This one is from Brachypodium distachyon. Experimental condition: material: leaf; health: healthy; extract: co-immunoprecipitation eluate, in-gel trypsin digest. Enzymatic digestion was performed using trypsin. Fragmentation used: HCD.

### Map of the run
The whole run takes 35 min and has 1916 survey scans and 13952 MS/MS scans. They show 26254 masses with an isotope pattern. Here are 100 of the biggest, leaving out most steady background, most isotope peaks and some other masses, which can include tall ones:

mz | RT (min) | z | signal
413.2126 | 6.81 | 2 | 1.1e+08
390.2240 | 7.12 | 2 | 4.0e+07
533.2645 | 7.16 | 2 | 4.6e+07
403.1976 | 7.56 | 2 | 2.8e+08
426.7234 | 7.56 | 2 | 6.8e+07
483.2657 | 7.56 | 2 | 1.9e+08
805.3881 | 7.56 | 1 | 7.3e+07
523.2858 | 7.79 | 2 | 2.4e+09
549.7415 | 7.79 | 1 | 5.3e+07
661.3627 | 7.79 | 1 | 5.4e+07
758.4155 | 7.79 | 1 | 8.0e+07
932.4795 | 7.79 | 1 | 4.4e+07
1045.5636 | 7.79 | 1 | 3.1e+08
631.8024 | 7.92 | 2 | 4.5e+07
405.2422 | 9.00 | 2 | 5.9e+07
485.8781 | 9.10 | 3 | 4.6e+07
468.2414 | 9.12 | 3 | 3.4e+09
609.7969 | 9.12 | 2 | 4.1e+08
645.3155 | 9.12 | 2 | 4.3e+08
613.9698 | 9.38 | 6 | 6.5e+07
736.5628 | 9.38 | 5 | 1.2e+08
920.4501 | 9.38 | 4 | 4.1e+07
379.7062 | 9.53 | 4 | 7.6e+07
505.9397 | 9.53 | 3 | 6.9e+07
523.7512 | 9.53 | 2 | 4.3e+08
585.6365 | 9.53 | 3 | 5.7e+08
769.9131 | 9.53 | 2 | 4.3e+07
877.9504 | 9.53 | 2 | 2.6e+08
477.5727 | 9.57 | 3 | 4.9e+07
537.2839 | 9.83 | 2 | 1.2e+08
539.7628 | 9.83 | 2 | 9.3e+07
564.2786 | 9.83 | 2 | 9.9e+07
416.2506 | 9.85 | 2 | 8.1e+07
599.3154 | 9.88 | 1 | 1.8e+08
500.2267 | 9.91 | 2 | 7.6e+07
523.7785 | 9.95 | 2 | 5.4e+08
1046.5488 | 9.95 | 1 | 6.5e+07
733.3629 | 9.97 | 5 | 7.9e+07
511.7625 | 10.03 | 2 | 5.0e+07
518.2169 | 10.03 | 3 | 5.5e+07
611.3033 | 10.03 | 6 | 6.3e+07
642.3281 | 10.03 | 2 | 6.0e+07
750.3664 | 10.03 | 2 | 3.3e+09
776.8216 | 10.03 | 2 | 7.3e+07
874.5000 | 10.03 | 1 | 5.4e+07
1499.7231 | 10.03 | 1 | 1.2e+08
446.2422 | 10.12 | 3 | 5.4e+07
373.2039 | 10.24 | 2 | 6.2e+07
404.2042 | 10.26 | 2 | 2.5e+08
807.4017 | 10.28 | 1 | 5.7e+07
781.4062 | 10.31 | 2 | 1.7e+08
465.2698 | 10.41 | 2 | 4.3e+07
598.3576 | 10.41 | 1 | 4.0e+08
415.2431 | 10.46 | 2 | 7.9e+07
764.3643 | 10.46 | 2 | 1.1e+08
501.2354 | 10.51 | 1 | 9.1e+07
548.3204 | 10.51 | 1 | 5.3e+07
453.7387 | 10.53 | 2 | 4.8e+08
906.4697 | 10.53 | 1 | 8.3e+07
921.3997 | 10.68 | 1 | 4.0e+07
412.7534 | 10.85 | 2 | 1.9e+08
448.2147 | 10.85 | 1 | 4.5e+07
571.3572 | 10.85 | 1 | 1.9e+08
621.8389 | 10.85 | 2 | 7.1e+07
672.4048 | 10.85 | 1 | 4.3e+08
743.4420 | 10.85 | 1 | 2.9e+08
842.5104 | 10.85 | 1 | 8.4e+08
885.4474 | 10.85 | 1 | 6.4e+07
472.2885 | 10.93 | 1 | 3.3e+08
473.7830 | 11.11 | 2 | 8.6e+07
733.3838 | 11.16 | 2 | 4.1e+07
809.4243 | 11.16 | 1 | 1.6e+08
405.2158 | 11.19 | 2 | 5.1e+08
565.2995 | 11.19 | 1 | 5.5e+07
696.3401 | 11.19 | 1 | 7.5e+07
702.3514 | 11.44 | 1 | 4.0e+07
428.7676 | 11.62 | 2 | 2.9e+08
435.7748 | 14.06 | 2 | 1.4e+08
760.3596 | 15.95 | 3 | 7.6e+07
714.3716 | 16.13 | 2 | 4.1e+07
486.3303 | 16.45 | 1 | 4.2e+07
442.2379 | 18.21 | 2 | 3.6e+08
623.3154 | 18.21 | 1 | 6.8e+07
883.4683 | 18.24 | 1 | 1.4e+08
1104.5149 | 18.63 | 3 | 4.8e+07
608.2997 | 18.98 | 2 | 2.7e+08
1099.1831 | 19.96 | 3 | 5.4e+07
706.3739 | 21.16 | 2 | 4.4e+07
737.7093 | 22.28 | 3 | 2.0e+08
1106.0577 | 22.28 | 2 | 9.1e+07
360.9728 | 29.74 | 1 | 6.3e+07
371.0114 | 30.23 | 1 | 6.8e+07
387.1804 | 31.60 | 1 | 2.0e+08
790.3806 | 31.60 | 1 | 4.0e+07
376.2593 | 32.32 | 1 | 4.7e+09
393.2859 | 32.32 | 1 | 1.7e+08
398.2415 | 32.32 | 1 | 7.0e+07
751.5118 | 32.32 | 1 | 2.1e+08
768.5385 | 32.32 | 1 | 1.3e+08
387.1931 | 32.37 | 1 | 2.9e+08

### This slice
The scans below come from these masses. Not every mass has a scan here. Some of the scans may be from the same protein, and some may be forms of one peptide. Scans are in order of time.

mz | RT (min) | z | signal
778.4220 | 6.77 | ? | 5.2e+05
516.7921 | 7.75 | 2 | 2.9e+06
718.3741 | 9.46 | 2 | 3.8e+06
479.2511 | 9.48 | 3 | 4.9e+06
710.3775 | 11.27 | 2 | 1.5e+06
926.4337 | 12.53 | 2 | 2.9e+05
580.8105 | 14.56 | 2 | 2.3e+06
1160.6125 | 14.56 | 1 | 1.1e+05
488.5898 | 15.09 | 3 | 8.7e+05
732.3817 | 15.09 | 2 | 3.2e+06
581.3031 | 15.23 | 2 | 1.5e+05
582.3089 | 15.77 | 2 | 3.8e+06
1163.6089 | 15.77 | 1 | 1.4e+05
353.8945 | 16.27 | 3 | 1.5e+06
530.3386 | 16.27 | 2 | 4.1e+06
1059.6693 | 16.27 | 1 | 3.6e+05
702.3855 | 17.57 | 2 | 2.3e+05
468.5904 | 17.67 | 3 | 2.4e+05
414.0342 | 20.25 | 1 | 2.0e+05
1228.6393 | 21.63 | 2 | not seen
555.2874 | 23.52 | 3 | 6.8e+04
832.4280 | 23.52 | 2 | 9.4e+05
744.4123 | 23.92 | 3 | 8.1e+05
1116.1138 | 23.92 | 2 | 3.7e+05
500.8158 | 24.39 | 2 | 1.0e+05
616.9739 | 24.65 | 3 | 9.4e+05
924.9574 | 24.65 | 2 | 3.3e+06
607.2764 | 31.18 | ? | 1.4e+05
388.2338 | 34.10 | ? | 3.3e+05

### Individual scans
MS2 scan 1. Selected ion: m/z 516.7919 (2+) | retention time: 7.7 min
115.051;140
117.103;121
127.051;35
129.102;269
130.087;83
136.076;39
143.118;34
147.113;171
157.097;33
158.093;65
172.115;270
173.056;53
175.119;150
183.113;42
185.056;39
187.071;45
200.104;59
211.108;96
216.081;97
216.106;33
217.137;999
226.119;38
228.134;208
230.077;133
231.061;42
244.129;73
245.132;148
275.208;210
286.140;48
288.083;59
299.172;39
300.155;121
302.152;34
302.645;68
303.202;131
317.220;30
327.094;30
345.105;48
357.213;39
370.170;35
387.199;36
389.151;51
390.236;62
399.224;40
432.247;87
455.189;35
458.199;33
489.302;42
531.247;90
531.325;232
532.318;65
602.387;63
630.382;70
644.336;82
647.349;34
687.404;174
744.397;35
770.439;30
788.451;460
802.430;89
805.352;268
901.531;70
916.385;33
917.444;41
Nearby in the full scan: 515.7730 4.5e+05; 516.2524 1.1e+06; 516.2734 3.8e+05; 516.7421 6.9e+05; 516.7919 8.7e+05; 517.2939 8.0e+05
Match: MIGELVDKK
Certainty: almost certain, 99%
Source protein: CobW C-terminal domain-containing protein (LOC100836558, I1IDJ6)
Peak identities:
147.113,y1 +K
275.208,y2 +K
390.236,y3 +D
489.302,y4 +V
602.387,y5 +L
788.451,y7 +GE
901.531,y8 +I
245.132,b2 +MI
302.152,b3 +G
129.102,y1-H2O
130.087,y1-NH3
357.213,y6-H2O++
770.439,y7-H2O
217.137,a2
300.155,int IGE
399.224,int GELV

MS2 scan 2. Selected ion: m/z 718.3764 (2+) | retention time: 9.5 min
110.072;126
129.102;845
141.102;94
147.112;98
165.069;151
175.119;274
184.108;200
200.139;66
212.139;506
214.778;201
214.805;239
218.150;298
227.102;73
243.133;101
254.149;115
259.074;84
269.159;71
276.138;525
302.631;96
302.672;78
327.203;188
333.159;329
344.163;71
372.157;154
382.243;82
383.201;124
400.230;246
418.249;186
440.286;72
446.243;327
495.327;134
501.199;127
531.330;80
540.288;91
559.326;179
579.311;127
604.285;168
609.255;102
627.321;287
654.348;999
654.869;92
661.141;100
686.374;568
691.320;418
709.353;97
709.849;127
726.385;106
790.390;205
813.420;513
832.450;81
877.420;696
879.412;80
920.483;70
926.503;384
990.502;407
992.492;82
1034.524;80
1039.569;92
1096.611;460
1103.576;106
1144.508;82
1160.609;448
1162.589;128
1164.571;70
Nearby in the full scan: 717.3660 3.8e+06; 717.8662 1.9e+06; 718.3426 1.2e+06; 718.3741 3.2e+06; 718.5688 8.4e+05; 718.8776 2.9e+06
Match: M[+15.9949]KGLLSVSGM[+15.9949]PQR
Certainty: almost certain, 99%
Source protein: CobW C-terminal domain-containing protein (LOC100836558, I1IDJ6)
Peak identities:
175.119,y1 +R
400.230,y3 +PQ
604.285,y5 +GM[+15.9949]
691.320,y6 +S
790.390,y7 +V
877.420,y8 +S
990.502,y9 +L
1160.609,y11 +GL
276.138,b2 +M[+15.9949]K
333.159,b3 +G
446.243,b4 +L
559.326,b5 +L
383.201,y3-NH3
540.288,y5-CH4SO
627.321,y6-CH4SO
726.385,y7-CH4SO
813.420,y8-CH4SO
926.503,y9-CH4SO
1096.611,y11-CH4SO
212.139,b2-CH4SO
269.159,b3-CH4SO
382.243,b4-CH4SO
495.327,b5-CH4SO
418.249,a4
531.330,a5
686.374,precursor-CH4SO++

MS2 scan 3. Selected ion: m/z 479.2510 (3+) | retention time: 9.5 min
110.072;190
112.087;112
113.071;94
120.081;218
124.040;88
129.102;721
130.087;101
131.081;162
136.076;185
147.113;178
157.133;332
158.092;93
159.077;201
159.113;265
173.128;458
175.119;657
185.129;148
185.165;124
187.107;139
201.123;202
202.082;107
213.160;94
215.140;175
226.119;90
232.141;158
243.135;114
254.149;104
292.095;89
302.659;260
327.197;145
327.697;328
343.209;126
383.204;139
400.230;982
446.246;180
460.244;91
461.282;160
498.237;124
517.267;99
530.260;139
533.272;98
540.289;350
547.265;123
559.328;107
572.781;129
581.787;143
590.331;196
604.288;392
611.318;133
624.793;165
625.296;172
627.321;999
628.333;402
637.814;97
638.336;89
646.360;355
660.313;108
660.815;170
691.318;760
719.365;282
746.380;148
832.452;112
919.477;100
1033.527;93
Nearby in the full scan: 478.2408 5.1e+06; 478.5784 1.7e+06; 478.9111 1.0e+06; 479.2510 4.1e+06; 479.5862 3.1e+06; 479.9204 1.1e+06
The same neutral mass as scan 2, in a different charge state and at about the same time. Shared peaks include scan 2's b4, b5, y1, y3, y5 and y6.
Match: M[+15.9949]KGLLSVSGM[+15.9949]PQR
Certainty: almost certain, 98%
Source protein: CobW C-terminal domain-containing protein (LOC100836558, I1IDJ6)
Peak identities:
175.119,y1 +R
400.230,y3 +PQ
547.265,y4 +M[+15.9949]
604.288,y5 +G
691.318,y6 +S
446.246,b4
559.328,b5 +L
646.360,b6 +S
158.092,y1-NH3
383.204,y3-NH3
540.289,y5-CH4SO
627.321,y6-CH4SO
292.095,int SGM[+15.9949]
112.087,immonium R-NH3

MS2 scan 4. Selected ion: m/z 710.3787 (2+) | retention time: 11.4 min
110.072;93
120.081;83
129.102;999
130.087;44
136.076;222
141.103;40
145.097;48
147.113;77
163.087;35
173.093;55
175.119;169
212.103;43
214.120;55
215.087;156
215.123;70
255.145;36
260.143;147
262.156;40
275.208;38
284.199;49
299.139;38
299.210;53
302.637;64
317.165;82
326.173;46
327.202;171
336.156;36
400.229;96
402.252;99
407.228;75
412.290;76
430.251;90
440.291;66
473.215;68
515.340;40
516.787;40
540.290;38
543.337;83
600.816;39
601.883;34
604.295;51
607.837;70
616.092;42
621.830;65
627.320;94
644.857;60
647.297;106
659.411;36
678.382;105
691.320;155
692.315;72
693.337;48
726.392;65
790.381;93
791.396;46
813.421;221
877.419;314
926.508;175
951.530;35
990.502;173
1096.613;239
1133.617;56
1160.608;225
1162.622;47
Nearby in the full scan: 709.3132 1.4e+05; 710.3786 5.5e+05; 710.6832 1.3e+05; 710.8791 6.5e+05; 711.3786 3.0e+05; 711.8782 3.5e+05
Relative to scan 3, this peptide measures about 15.99 Da lighter. Recurring here: scan 3's y1, y3, y5 and y6. Shifted by that mass: that scan's b4 to 430.251, b5 to 543.337.
Match: MKGLLSVSGM[+15.9949]PQR
Certainty: almost certain, 99%
Source protein: CobW C-terminal domain-containing protein (LOC100836558, I1IDJ6)
Peak identities:
175.119,y1 +R
400.229,y3 +PQ
604.295,y5 +GM[+15.9949]
691.320,y6 +S
790.381,y7 +V
877.419,y8 +S
990.502,y9 +L
1160.608,y11 +GL
644.857,y12++ +K
260.143,b2 +MK
317.165,b3 +G
430.251,b4 +L
543.337,b5 +L
540.290,y5-CH4SO
627.320,y6-CH4SO
726.392,y7-CH4SO
813.421,y8-CH4SO
926.508,y9-CH4SO
1096.613,y11-CH4SO
402.252,a4
515.340,a5
678.382,precursor-CH4SO++
284.199,int GLL
299.210,int KGL
412.290,int KGLL

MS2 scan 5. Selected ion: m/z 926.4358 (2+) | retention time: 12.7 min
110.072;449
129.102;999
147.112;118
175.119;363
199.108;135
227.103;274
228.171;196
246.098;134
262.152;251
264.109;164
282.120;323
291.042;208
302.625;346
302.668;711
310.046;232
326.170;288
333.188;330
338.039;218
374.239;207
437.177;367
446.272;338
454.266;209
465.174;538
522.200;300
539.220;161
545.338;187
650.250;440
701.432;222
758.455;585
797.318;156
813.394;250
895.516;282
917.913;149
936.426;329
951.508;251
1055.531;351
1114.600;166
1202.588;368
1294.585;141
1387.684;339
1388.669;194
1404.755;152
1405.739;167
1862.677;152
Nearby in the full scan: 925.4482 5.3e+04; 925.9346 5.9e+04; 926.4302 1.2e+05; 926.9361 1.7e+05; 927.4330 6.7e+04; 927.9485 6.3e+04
Match: [-17.0265]-QDTHGQFC[+57.0215]HGGVVLASR
Certainty: almost certain, 99%
Source protein: Vacuolar ATP synthase subunit E (LOC100841638, A0A0Q3GCU2)
Peak identities:
175.119,y1 +R
262.152,y2 +S
333.188,y3 +A
446.272,y4 +L
545.338,y5 +V
701.432,y7 +GV
758.455,y8 +G
895.516,y9 +H
1055.531,y10 +C[+57.0215]
1202.588,y11 +F
1387.684,y13 +GQ
813.394,y15++ +TH
465.174,b4
522.200,b5 +G
650.250,b6 +Q
797.318,b7 +F
437.177,a4
917.913,precursor-NH3++
110.072,immonium H

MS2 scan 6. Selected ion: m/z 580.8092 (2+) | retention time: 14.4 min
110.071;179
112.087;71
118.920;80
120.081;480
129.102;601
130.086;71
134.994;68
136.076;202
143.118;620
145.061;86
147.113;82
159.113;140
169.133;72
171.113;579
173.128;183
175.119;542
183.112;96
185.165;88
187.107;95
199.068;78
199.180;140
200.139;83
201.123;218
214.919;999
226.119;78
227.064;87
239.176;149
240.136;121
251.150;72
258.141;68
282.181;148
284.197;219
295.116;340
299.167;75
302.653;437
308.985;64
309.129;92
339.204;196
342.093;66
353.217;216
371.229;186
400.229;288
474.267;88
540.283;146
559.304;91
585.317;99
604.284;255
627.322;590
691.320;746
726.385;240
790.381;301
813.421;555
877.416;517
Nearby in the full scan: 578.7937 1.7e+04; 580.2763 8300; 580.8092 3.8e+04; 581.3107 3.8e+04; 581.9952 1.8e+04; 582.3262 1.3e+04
Compared with scan 4, the neutral mass is about 259.14 Da lighter. Shared peaks include that scan's y1, y3, y5, y6, y7 and y8. Shifted by that mass: that scan's b4 to 171.113 (b2 here), b5 to 284.197 (b3 here).
Match: GLLSVSGM[+15.9949]PQR
Certainty: almost certain, 99%
Source protein: CobW C-terminal domain-containing protein (LOC100836558, I1IDJ6)
Peak identities:
175.119,y1 +R
400.229,y3 +PQ
604.284,y5 +GM[+15.9949]
691.320,y6 +S
790.381,y7 +V
877.416,y8 +S
171.113,b2 +GL
284.197,b3 +L
371.229,b4 +S
627.322,y6-CH4SO
726.385,y7-CH4SO
813.421,y8-CH4SO
353.217,b4-H2O
143.118,a2
112.087,immonium R-NH3

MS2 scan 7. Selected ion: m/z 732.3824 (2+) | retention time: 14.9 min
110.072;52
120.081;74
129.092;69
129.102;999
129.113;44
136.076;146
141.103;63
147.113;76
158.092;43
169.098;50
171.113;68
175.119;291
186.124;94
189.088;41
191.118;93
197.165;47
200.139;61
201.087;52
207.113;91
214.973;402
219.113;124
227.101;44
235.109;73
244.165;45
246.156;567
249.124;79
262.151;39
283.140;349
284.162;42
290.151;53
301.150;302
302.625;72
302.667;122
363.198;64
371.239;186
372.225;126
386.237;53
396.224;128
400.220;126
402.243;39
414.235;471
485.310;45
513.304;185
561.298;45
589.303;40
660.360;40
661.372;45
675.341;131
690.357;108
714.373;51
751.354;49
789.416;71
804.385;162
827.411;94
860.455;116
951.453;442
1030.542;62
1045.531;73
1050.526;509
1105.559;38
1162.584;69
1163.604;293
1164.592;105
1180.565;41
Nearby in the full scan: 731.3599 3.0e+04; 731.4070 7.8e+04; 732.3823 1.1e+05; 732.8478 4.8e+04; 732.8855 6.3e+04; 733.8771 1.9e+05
Match: DGKIVFENTVDAR
Certainty: almost certain, 99%
Source protein: Vacuolar ATP synthase subunit E (LOC100841638, A0A0Q3GCU2)
Peak identities:
175.119,y1 +R
246.156,y2 +A
561.298,y5 +TVD
675.341,y6 +N
804.385,y7 +E
951.453,y8 +F
1050.526,y9 +V
1163.604,y10 +I
301.150,b3 +DGK
414.235,b4 +I
513.304,b5 +V
789.416,b7 +FE
158.092,y1-NH3
283.140,b3-H2O
396.224,b4-H2O
386.237,a4
485.310,a5
186.124,int GK
120.081,immonium F
129.113,immonium R

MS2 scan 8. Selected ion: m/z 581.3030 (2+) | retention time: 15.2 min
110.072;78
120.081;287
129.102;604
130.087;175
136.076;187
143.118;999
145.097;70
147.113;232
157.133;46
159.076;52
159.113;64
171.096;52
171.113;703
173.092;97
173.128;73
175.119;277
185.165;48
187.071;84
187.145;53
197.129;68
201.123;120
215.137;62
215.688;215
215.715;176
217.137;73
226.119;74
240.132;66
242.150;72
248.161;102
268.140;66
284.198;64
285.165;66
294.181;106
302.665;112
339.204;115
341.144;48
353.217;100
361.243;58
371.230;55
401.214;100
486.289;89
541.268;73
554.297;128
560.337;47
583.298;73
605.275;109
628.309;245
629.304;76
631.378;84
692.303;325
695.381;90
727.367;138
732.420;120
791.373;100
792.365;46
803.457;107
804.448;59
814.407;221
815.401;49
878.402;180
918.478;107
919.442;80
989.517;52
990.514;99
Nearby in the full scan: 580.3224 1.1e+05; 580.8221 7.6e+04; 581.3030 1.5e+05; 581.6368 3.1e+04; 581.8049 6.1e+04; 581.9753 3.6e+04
Relative to scan 6, the neutral mass is about 0.99 Da heavier. Shared peaks include scan 6's b2, b3, b4 and y1. Moved by the same mass: scan 6's y3 to 401.214, y5 to 605.275, y6 to 692.303, y7 to 791.373, y8 to 878.402.
Match: GLLSVSGM[+15.9949]PQ[+0.9840]R
Certainty: almost certain, 98%
Source protein: CobW C-terminal domain-containing protein (LOC100836558, I1IDJ6)
Peak identities:
175.119,y1 +R
401.214,y3 +PQ[+0.9840]
605.275,y5 +GM[+15.9949]
692.303,y6 +S
791.373,y7 +V
878.402,y8 +S
171.113,b2 +GL
284.198,b3 +L
371.230,b4 +S
628.309,y6-CH4SO
814.407,y8-CH4SO
353.217,b4-H2O
143.118,a2

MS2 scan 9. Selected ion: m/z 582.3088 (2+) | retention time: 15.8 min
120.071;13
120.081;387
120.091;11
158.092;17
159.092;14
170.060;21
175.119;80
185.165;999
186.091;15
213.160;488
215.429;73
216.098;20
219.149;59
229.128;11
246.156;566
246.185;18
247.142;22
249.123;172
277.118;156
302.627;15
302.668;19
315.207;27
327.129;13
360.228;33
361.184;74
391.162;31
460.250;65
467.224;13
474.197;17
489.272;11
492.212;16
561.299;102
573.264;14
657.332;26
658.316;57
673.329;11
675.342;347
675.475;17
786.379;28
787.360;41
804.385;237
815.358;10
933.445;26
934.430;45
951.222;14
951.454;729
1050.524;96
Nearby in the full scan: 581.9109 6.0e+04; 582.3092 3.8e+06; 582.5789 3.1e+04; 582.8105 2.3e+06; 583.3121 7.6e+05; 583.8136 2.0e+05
Relative to scan 7, this peptide measures about 300.15 Da lighter. Recurring here: scan 7's y1, y2, y5, y6, y7, y8 and y9. Moved by the same mass: scan 7's b5 to 213.160 (b2 here), b7 to 489.272 (b4 here).
Match: IVFENTVDAR
Certainty: almost certain, 99%
Source protein: Vacuolar ATP synthase subunit E (LOC100841638, A0A0Q3GCU2)
Peak identities:
175.119,y1 +R
246.156,y2 +A
361.184,y3 +D
460.250,y4 +V
561.299,y5 +T
675.342,y6 +N
804.385,y7 +E
951.454,y8 +F
1050.524,y9 +V
213.160,b2 +IV
360.228,b3 +F
489.272,b4 +E
158.092,y1-NH3
229.128,y2-NH3
657.332,y6-H2O
658.316,y6-NH3
786.379,y7-H2O
787.360,y7-NH3
933.445,y8-H2O
934.430,y8-NH3
467.224,y8-H2O++
185.165,a2
216.098,int NT
219.149,int VF-CO
247.142,int VF
249.123,int FE-CO
277.118,int FE
391.162,int FEN
492.212,int FENT
120.081,immonium F

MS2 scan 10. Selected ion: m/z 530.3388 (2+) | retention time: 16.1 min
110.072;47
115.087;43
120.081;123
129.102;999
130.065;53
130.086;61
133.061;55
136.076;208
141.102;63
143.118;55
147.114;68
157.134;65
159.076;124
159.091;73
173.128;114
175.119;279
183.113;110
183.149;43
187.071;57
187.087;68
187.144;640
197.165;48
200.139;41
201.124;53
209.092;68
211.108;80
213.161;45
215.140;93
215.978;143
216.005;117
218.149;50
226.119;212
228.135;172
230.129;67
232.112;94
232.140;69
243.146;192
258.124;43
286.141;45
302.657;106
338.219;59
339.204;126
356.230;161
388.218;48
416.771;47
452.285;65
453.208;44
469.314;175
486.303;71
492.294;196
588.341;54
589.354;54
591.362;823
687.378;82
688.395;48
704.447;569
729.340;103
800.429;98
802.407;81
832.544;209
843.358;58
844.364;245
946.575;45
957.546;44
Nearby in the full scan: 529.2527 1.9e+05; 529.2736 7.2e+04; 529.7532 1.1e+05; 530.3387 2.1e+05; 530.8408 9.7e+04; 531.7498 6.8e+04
Match: INKIVFIGR
Certainty: almost certain, 99%
Source protein: CobW C-terminal domain-containing protein (LOC100836558, I1IDJ6)
Peak identities:
175.119,y1 +R
232.140,y2 +G
492.294,y4 +FI
591.362,y5 +V
704.447,y6 +I
832.544,y7 +K
416.771,y7++
946.575,y8 +N
228.135,b2 +IN
356.230,b3 +K
469.314,b4 +I
211.108,b2-NH3
338.219,b3-H2O
339.204,b3-NH3
452.285,b4-NH3
200.139,a2
120.081,immonium F

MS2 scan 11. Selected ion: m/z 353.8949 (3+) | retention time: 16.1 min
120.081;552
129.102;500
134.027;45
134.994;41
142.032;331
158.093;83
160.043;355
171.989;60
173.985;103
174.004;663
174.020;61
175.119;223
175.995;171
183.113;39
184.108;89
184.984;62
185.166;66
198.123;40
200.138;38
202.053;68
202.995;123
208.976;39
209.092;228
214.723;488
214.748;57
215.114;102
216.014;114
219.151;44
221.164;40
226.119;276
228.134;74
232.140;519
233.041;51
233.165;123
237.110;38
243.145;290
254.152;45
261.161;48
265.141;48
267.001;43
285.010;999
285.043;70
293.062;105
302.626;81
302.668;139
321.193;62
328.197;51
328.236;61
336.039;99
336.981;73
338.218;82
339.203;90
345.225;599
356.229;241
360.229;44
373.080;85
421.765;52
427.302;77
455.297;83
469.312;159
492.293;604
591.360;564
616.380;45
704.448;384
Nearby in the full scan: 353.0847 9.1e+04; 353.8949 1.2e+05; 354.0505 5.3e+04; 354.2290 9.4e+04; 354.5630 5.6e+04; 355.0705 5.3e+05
The same neutral mass as scan 10, at another charge and at about the same time. Shared peaks include scan 10's b2, b3, b4, y1, y2, y4, y5 and y6.
Match: INKIVFIGR
Certainty: almost certain, 99%
Source protein: CobW C-terminal domain-containing protein (LOC100836558, I1IDJ6)
Peak identities:
175.119,y1 +R
232.140,y2 +G
345.225,y3 +I
492.293,y4 +F
591.360,y5 +V
704.448,y6 +I
228.134,b2 +IN
356.229,b3 +K
469.312,b4 +I
158.093,y1-NH3
215.114,y2-NH3
328.197,y3-NH3
338.218,b3-H2O
339.203,b3-NH3
200.138,a2
328.236,a3
360.229,int IVF
455.297,int NKIV
120.081,immonium F

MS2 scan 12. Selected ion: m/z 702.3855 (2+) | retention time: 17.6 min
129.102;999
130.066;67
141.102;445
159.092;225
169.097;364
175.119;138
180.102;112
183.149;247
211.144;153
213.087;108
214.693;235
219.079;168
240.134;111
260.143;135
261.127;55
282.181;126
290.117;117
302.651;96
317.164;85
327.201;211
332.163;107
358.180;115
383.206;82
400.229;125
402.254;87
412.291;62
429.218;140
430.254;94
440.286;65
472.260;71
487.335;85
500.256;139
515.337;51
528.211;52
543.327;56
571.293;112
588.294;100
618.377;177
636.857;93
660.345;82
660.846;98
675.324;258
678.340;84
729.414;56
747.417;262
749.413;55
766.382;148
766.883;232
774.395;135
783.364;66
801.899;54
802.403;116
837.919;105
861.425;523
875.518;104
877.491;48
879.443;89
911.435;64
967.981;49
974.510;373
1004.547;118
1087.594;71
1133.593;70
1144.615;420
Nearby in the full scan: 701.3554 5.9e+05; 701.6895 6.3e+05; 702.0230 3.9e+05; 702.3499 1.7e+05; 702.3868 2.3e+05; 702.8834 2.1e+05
Compared with scan 4, this peptide measures about 15.99 Da lighter. The peaks in common include that scan's b2, b3, b5, y1 and y3. Moved by the same mass: scan 4's y5 to 588.294, y6 to 675.324, y7 to 774.395, y8 to 861.425, y9 to 974.510.
Match: MKGLLSVSGMPQR
Certainty: almost certain, 99%
Source protein: CobW C-terminal domain-containing protein (LOC100836558, I1IDJ6)
Peak identities:
175.119,y1 +R
400.229,y3 +PQ
588.294,y5 +GM
675.324,y6 +S
774.395,y7 +V
861.425,y8 +S
974.510,y9 +L
1087.594,y10 +L
1144.615,y11 +G
636.857,y12++ +K
260.143,b2 +MK
317.164,b3 +G
543.327,b5 +LL
383.206,y3-NH3
515.337,a5
412.291,int KGLL

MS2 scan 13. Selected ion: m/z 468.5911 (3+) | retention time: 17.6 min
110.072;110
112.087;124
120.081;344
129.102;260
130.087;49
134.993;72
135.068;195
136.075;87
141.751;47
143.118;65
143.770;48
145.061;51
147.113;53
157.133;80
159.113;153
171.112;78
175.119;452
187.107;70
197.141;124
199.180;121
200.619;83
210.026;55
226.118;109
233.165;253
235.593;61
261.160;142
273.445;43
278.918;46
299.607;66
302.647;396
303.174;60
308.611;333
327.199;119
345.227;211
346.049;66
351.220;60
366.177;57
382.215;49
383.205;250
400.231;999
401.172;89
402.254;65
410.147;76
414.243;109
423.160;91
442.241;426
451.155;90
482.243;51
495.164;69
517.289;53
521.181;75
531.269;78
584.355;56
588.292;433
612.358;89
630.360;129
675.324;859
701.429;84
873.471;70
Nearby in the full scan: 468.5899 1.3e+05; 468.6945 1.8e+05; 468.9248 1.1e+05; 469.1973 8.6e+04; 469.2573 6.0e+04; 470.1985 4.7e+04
Same neutral mass as scan 12, at another charge and at about the same time. The peaks in common include that scan's y1, y3, y5 and y6.
Match: MKGLLSVSGMPQR
Certainty: almost certain, 99%
Source protein: CobW C-terminal domain-containing protein (LOC100836558, I1IDJ6)
Peak identities:
175.119,y1 +R
303.174,y2 +Q
400.231,y3 +P
200.619,y3++
531.269,y4 +M
588.292,y5 +G
675.324,y6 +S
630.360,b6
873.471,b9 +VSG
383.205,y3-NH3
612.358,b6-H2O
112.087,immonium R-NH3

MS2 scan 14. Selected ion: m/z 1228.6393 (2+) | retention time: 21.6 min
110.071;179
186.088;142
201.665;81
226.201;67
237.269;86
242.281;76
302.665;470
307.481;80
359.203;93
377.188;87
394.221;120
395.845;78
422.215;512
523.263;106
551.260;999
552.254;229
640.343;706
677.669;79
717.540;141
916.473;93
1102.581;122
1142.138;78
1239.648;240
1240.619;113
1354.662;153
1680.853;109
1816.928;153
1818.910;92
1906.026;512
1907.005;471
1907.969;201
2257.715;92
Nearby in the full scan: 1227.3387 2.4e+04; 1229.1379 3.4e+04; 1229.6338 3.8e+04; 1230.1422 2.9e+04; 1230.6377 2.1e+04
Match: ANVHEPEILVDHSVYLPPSPSR
Certainty: highly likely, 90%
Source protein: Vacuolar ATP synthase subunit E (LOC100841638, A0A0Q3GCU2)
Peak identities:
359.203,y3 +PSR
640.343,y6 +PPS
916.473,y8 +YL
1239.648,y11 +HSV
1906.026,y17
186.088,b2 +AN
422.215,b4 +VH
551.260,b5 +E
1102.581,b10
1354.662,b12 +DH
1816.928,b16
394.221,a4
523.263,a5
110.071,immonium H

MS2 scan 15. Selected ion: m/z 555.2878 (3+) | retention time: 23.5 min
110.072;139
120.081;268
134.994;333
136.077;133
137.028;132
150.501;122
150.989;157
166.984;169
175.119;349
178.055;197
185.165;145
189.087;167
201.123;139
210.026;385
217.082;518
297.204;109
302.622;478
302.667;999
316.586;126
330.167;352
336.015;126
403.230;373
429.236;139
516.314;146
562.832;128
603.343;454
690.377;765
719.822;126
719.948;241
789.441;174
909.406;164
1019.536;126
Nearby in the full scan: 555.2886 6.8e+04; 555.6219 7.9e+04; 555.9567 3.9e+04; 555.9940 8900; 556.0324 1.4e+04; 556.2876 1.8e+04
Match: TDLVSETEVSSLVER
Certainty: almost certain, 99%
Source protein: CobW C-terminal domain-containing protein (LOC100836558, I1IDJ6)
Peak identities:
175.119,y1 +R
403.230,y3 +VE
516.314,y4 +L
603.343,y5 +S
690.377,y6 +S
789.441,y7 +V
1019.536,y9 +TE
217.082,b2 +TD
330.167,b3 +L
429.236,b4 +V
189.087,a2
201.123,int SL

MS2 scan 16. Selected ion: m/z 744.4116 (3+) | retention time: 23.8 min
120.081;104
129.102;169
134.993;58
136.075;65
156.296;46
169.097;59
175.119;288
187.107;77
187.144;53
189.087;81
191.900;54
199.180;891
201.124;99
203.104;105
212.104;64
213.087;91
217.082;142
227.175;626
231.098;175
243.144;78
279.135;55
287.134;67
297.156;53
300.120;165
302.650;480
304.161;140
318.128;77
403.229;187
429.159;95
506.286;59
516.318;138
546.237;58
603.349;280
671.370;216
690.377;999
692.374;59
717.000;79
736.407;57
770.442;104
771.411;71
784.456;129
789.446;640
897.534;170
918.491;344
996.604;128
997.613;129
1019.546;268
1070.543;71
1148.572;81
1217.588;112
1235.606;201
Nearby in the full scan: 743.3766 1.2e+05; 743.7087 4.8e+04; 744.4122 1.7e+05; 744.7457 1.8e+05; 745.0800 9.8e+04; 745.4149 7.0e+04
Compared with scan 15, the neutral mass is about 567.37 Da heavier. Recurring here: scan 15's y1, y3, y4, y5, y6, y7 and y9. Shifted by that mass: scan 15's b2 to 784.456 (b7 here), b3 to 897.534 (b8 here), b4 to 996.604 (b9 here).
Match: IIVNKTDLVSETEVSSLVER
Certainty: almost certain, 99%
Source protein: CobW C-terminal domain-containing protein (LOC100836558, I1IDJ6)
Peak identities:
175.119,y1 +R
304.161,y2 +E
403.229,y3 +V
516.318,y4 +L
603.349,y5 +S
690.377,y6 +S
789.446,y7 +V
918.491,y8 +E
1019.546,y9 +T
1148.572,y10 +E
1235.606,y11 +S
227.175,b2 +II
784.456,b7
897.534,b8 +L
996.604,b9 +V
771.411,b14++
287.134,y2-NH3
1217.588,y11-H2O
199.180,a2
169.097,int VS-H2O
187.107,int VS
189.087,int TD-CO
201.124,int SL
203.104,int ET-CO
213.087,int ET-H2O
217.082,int TD
231.098,int ET
243.144,int NK
300.120,int SET-H2O
318.128,int SET
997.613,b9 isotope

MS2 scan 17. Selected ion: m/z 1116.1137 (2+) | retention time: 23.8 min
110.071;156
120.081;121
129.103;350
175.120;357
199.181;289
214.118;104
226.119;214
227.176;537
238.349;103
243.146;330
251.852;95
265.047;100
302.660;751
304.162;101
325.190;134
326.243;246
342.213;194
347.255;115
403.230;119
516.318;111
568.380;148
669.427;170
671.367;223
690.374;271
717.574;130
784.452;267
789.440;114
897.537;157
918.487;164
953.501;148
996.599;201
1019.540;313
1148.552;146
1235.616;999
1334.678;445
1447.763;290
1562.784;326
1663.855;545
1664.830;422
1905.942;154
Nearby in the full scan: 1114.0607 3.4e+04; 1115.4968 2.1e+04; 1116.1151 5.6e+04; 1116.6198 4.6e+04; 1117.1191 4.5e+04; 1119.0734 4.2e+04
Same neutral mass as scan 16, at another charge and at about the same time. Recurring here: that scan's y2, y3, y4, y6, y7, y8, y9 and y11.
Match: IIVNKTDLVSETEVSSLVER
Certainty: almost certain, 99%
Source protein: CobW C-terminal domain-containing protein (LOC100836558, I1IDJ6)
Peak identities:
175.120,y1 +R
304.162,y2 +E
403.230,y3 +V
516.318,y4 +L
690.374,y6 +SS
789.440,y7 +V
918.487,y8 +E
1019.540,y9 +T
1235.616,y11 +SE
1334.678,y12 +V
1447.763,y13 +L
1562.784,y14 +D
1663.855,y15 +T
1905.942,y17 +NK
953.501,y17++
227.176,b2 +II
326.243,b3 +V
568.380,b5 +NK
669.427,b6 +T
784.452,b7 +D
897.537,b8 +L
996.599,b9 +V
199.181,a2
214.118,int VN
243.146,int NK
342.213,int VNK

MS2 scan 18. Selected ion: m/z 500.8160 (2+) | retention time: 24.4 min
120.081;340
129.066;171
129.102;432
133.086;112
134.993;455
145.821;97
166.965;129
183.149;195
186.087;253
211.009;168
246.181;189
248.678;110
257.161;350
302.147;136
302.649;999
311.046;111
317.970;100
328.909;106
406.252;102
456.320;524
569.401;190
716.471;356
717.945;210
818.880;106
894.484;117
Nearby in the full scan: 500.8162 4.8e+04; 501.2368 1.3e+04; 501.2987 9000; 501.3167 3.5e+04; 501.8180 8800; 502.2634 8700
Match: AGGVFLPIVK
Certainty: almost certain, 99%
Source protein: Uncharacterized protein (LOC100845105, I1I7Z8)
Peak identities:
246.181,y2 +VK
456.320,y4 +PI
569.401,y5 +L
716.471,y6 +F
129.066,b2 +AG
186.087,b3 +G
129.102,y1-H2O
120.081,immonium F

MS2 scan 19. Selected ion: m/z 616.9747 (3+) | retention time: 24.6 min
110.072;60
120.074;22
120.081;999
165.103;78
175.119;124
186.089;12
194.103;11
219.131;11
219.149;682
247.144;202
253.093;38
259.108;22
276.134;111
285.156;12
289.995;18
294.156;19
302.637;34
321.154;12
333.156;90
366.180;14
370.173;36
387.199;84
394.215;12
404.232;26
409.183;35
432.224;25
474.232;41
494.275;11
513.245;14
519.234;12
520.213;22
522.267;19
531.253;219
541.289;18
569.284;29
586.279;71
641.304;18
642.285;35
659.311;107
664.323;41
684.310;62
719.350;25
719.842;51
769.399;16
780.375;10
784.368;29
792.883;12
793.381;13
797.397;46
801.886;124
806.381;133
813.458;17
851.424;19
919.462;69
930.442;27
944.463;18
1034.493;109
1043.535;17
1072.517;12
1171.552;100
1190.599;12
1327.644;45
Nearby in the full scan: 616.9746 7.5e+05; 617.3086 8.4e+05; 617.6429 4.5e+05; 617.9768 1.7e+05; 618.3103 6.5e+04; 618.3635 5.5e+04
Match: FVFQGVHDIFQGSPDR
Certainty: almost certain, 99%
Source protein: CobW C-terminal domain-containing protein (LOC100836558, I1IDJ6)
Peak identities:
175.119,y1 +R
387.199,y3 +PD
194.103,y3++
474.232,y4 +S
531.253,y5 +G
659.311,y6 +Q
806.381,y7 +F
919.462,y8 +I
1034.493,y9 +D
1171.552,y10 +H
586.279,y10++
1327.644,y12 +GV
664.323,y12++
801.886,y14++ +FQ
851.424,y15++ +V
247.144,b2 +FV
394.215,b3 +F
522.267,b4 +Q
930.442,b8
1043.535,b9 +I
1190.599,b10 +F
370.173,y3-NH3
513.245,y5-H2O
641.304,y6-H2O
642.285,y6-NH3
321.154,y6-H2O++
719.350,y13-H2O++
719.842,y13-NH3++
792.883,y14-H2O++
793.381,y14-NH3++
219.149,a2
494.275,a4
186.089,int QG
253.093,int HD
276.134,int FQ
285.156,int QGV
294.156,int GVH
333.156,int FQG
366.180,int HDI
409.183,int GVHD
432.224,int VFQG
110.072,immonium H
120.081,immonium F

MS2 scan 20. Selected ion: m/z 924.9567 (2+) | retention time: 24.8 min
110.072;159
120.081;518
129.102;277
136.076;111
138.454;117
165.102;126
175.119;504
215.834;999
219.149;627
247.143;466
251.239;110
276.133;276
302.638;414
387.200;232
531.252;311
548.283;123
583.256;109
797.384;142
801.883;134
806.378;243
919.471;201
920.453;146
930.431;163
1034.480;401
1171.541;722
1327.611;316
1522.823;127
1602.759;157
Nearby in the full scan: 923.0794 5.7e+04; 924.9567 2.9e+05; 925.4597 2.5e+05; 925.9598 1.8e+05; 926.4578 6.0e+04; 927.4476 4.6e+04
Same neutral mass as scan 19, in a different charge state and at about the same time. Recurring here: scan 19's y1, y3, y5, y7, y8, y9, y10 and y14++.
Match: FVFQGVHDIFQGSPDR
Certainty: almost certain, 99%
Source protein: CobW C-terminal domain-containing protein (LOC100836558, I1IDJ6)
Peak identities:
175.119,y1 +R
387.200,y3 +PD
531.252,y5 +GS
806.378,y7 +FQ
919.471,y8 +I
1034.480,y9 +D
1171.541,y10 +H
1602.759,y14
801.883,y14++
247.143,b2 +FV
930.431,b8
219.149,a2
276.133,int FQ
110.072,immonium H
120.081,immonium F

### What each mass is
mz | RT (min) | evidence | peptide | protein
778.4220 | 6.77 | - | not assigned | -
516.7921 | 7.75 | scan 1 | MIGELVDKK | CobW C-terminal domain-containing protein (I1IDJ6)
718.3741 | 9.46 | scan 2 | M[+15.9949]KGLLSVSGM[+15.9949]PQR | CobW C-terminal domain-containing protein (I1IDJ6)
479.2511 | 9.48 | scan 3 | M[+15.9949]KGLLSVSGM[+15.9949]PQR | CobW C-terminal domain-containing protein (I1IDJ6)
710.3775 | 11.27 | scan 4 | MKGLLSVSGM[+15.9949]PQR | CobW C-terminal domain-containing protein (I1IDJ6)
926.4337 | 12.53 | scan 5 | [-17.0265]-QDTHGQFC[+57.0215]HGGVVLASR | Vacuolar ATP synthase subunit E (A0A0Q3GCU2)
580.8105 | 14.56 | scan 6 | GLLSVSGM[+15.9949]PQR | CobW C-terminal domain-containing protein (I1IDJ6)
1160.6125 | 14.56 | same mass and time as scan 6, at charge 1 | GLLSVSGM[+15.9949]PQR | CobW C-terminal domain-containing protein (I1IDJ6)
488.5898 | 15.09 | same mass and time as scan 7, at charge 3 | DGKIVFENTVDAR | Vacuolar ATP synthase subunit E (A0A0Q3GCU2)
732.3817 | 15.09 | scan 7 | DGKIVFENTVDAR | Vacuolar ATP synthase subunit E (A0A0Q3GCU2)
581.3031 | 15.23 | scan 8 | GLLSVSGM[+15.9949]PQ[+0.9840]R | CobW C-terminal domain-containing protein (I1IDJ6)
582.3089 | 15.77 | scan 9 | IVFENTVDAR | Vacuolar ATP synthase subunit E (A0A0Q3GCU2)
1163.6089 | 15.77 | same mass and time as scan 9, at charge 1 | IVFENTVDAR | Vacuolar ATP synthase subunit E (A0A0Q3GCU2)
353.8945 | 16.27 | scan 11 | INKIVFIGR | CobW C-terminal domain-containing protein (I1IDJ6)
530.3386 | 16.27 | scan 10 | INKIVFIGR | CobW C-terminal domain-containing protein (I1IDJ6)
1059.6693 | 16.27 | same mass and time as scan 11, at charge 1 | INKIVFIGR | CobW C-terminal domain-containing protein (I1IDJ6)
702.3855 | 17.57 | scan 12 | MKGLLSVSGMPQR | CobW C-terminal domain-containing protein (I1IDJ6)
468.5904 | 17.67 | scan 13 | MKGLLSVSGMPQR | CobW C-terminal domain-containing protein (I1IDJ6)
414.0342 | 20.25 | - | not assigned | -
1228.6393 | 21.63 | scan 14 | ANVHEPEILVDHSVYLPPSPSR | Vacuolar ATP synthase subunit E (A0A0Q3GCU2)
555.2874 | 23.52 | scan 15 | TDLVSETEVSSLVER | CobW C-terminal domain-containing protein (I1IDJ6)
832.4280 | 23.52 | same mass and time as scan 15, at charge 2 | TDLVSETEVSSLVER | CobW C-terminal domain-containing protein (I1IDJ6)
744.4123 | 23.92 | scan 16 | IIVNKTDLVSETEVSSLVER | CobW C-terminal domain-containing protein (I1IDJ6)
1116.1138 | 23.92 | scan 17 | IIVNKTDLVSETEVSSLVER | CobW C-terminal domain-containing protein (I1IDJ6)
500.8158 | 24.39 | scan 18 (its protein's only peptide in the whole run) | AGGVFLPIVK | Uncharacterized protein (I1I7Z8) (rests on one peptide)
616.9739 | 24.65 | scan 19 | FVFQGVHDIFQGSPDR | CobW C-terminal domain-containing protein (I1IDJ6)
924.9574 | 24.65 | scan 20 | FVFQGVHDIFQGSPDR | CobW C-terminal domain-containing protein (I1IDJ6)
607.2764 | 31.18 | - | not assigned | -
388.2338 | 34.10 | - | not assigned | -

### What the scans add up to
- Scans 1, 2, 3, 4, 6, 8, 10, 11, 12, 13, 15, 16, 17, 19 and 20: 7 peptides of CobW C-terminal domain-containing protein (LOC100836558, I1IDJ6). These scans cover residues 161-169, 243-262, 377-405 and 414-422 of its 440 residues.
- Scans 5, 7, 9 and 14: 4 peptides of Vacuolar ATP synthase subunit E (LOC100841638, A0A0Q3GCU2). These scans cover residues 157-208 of its 227 residues.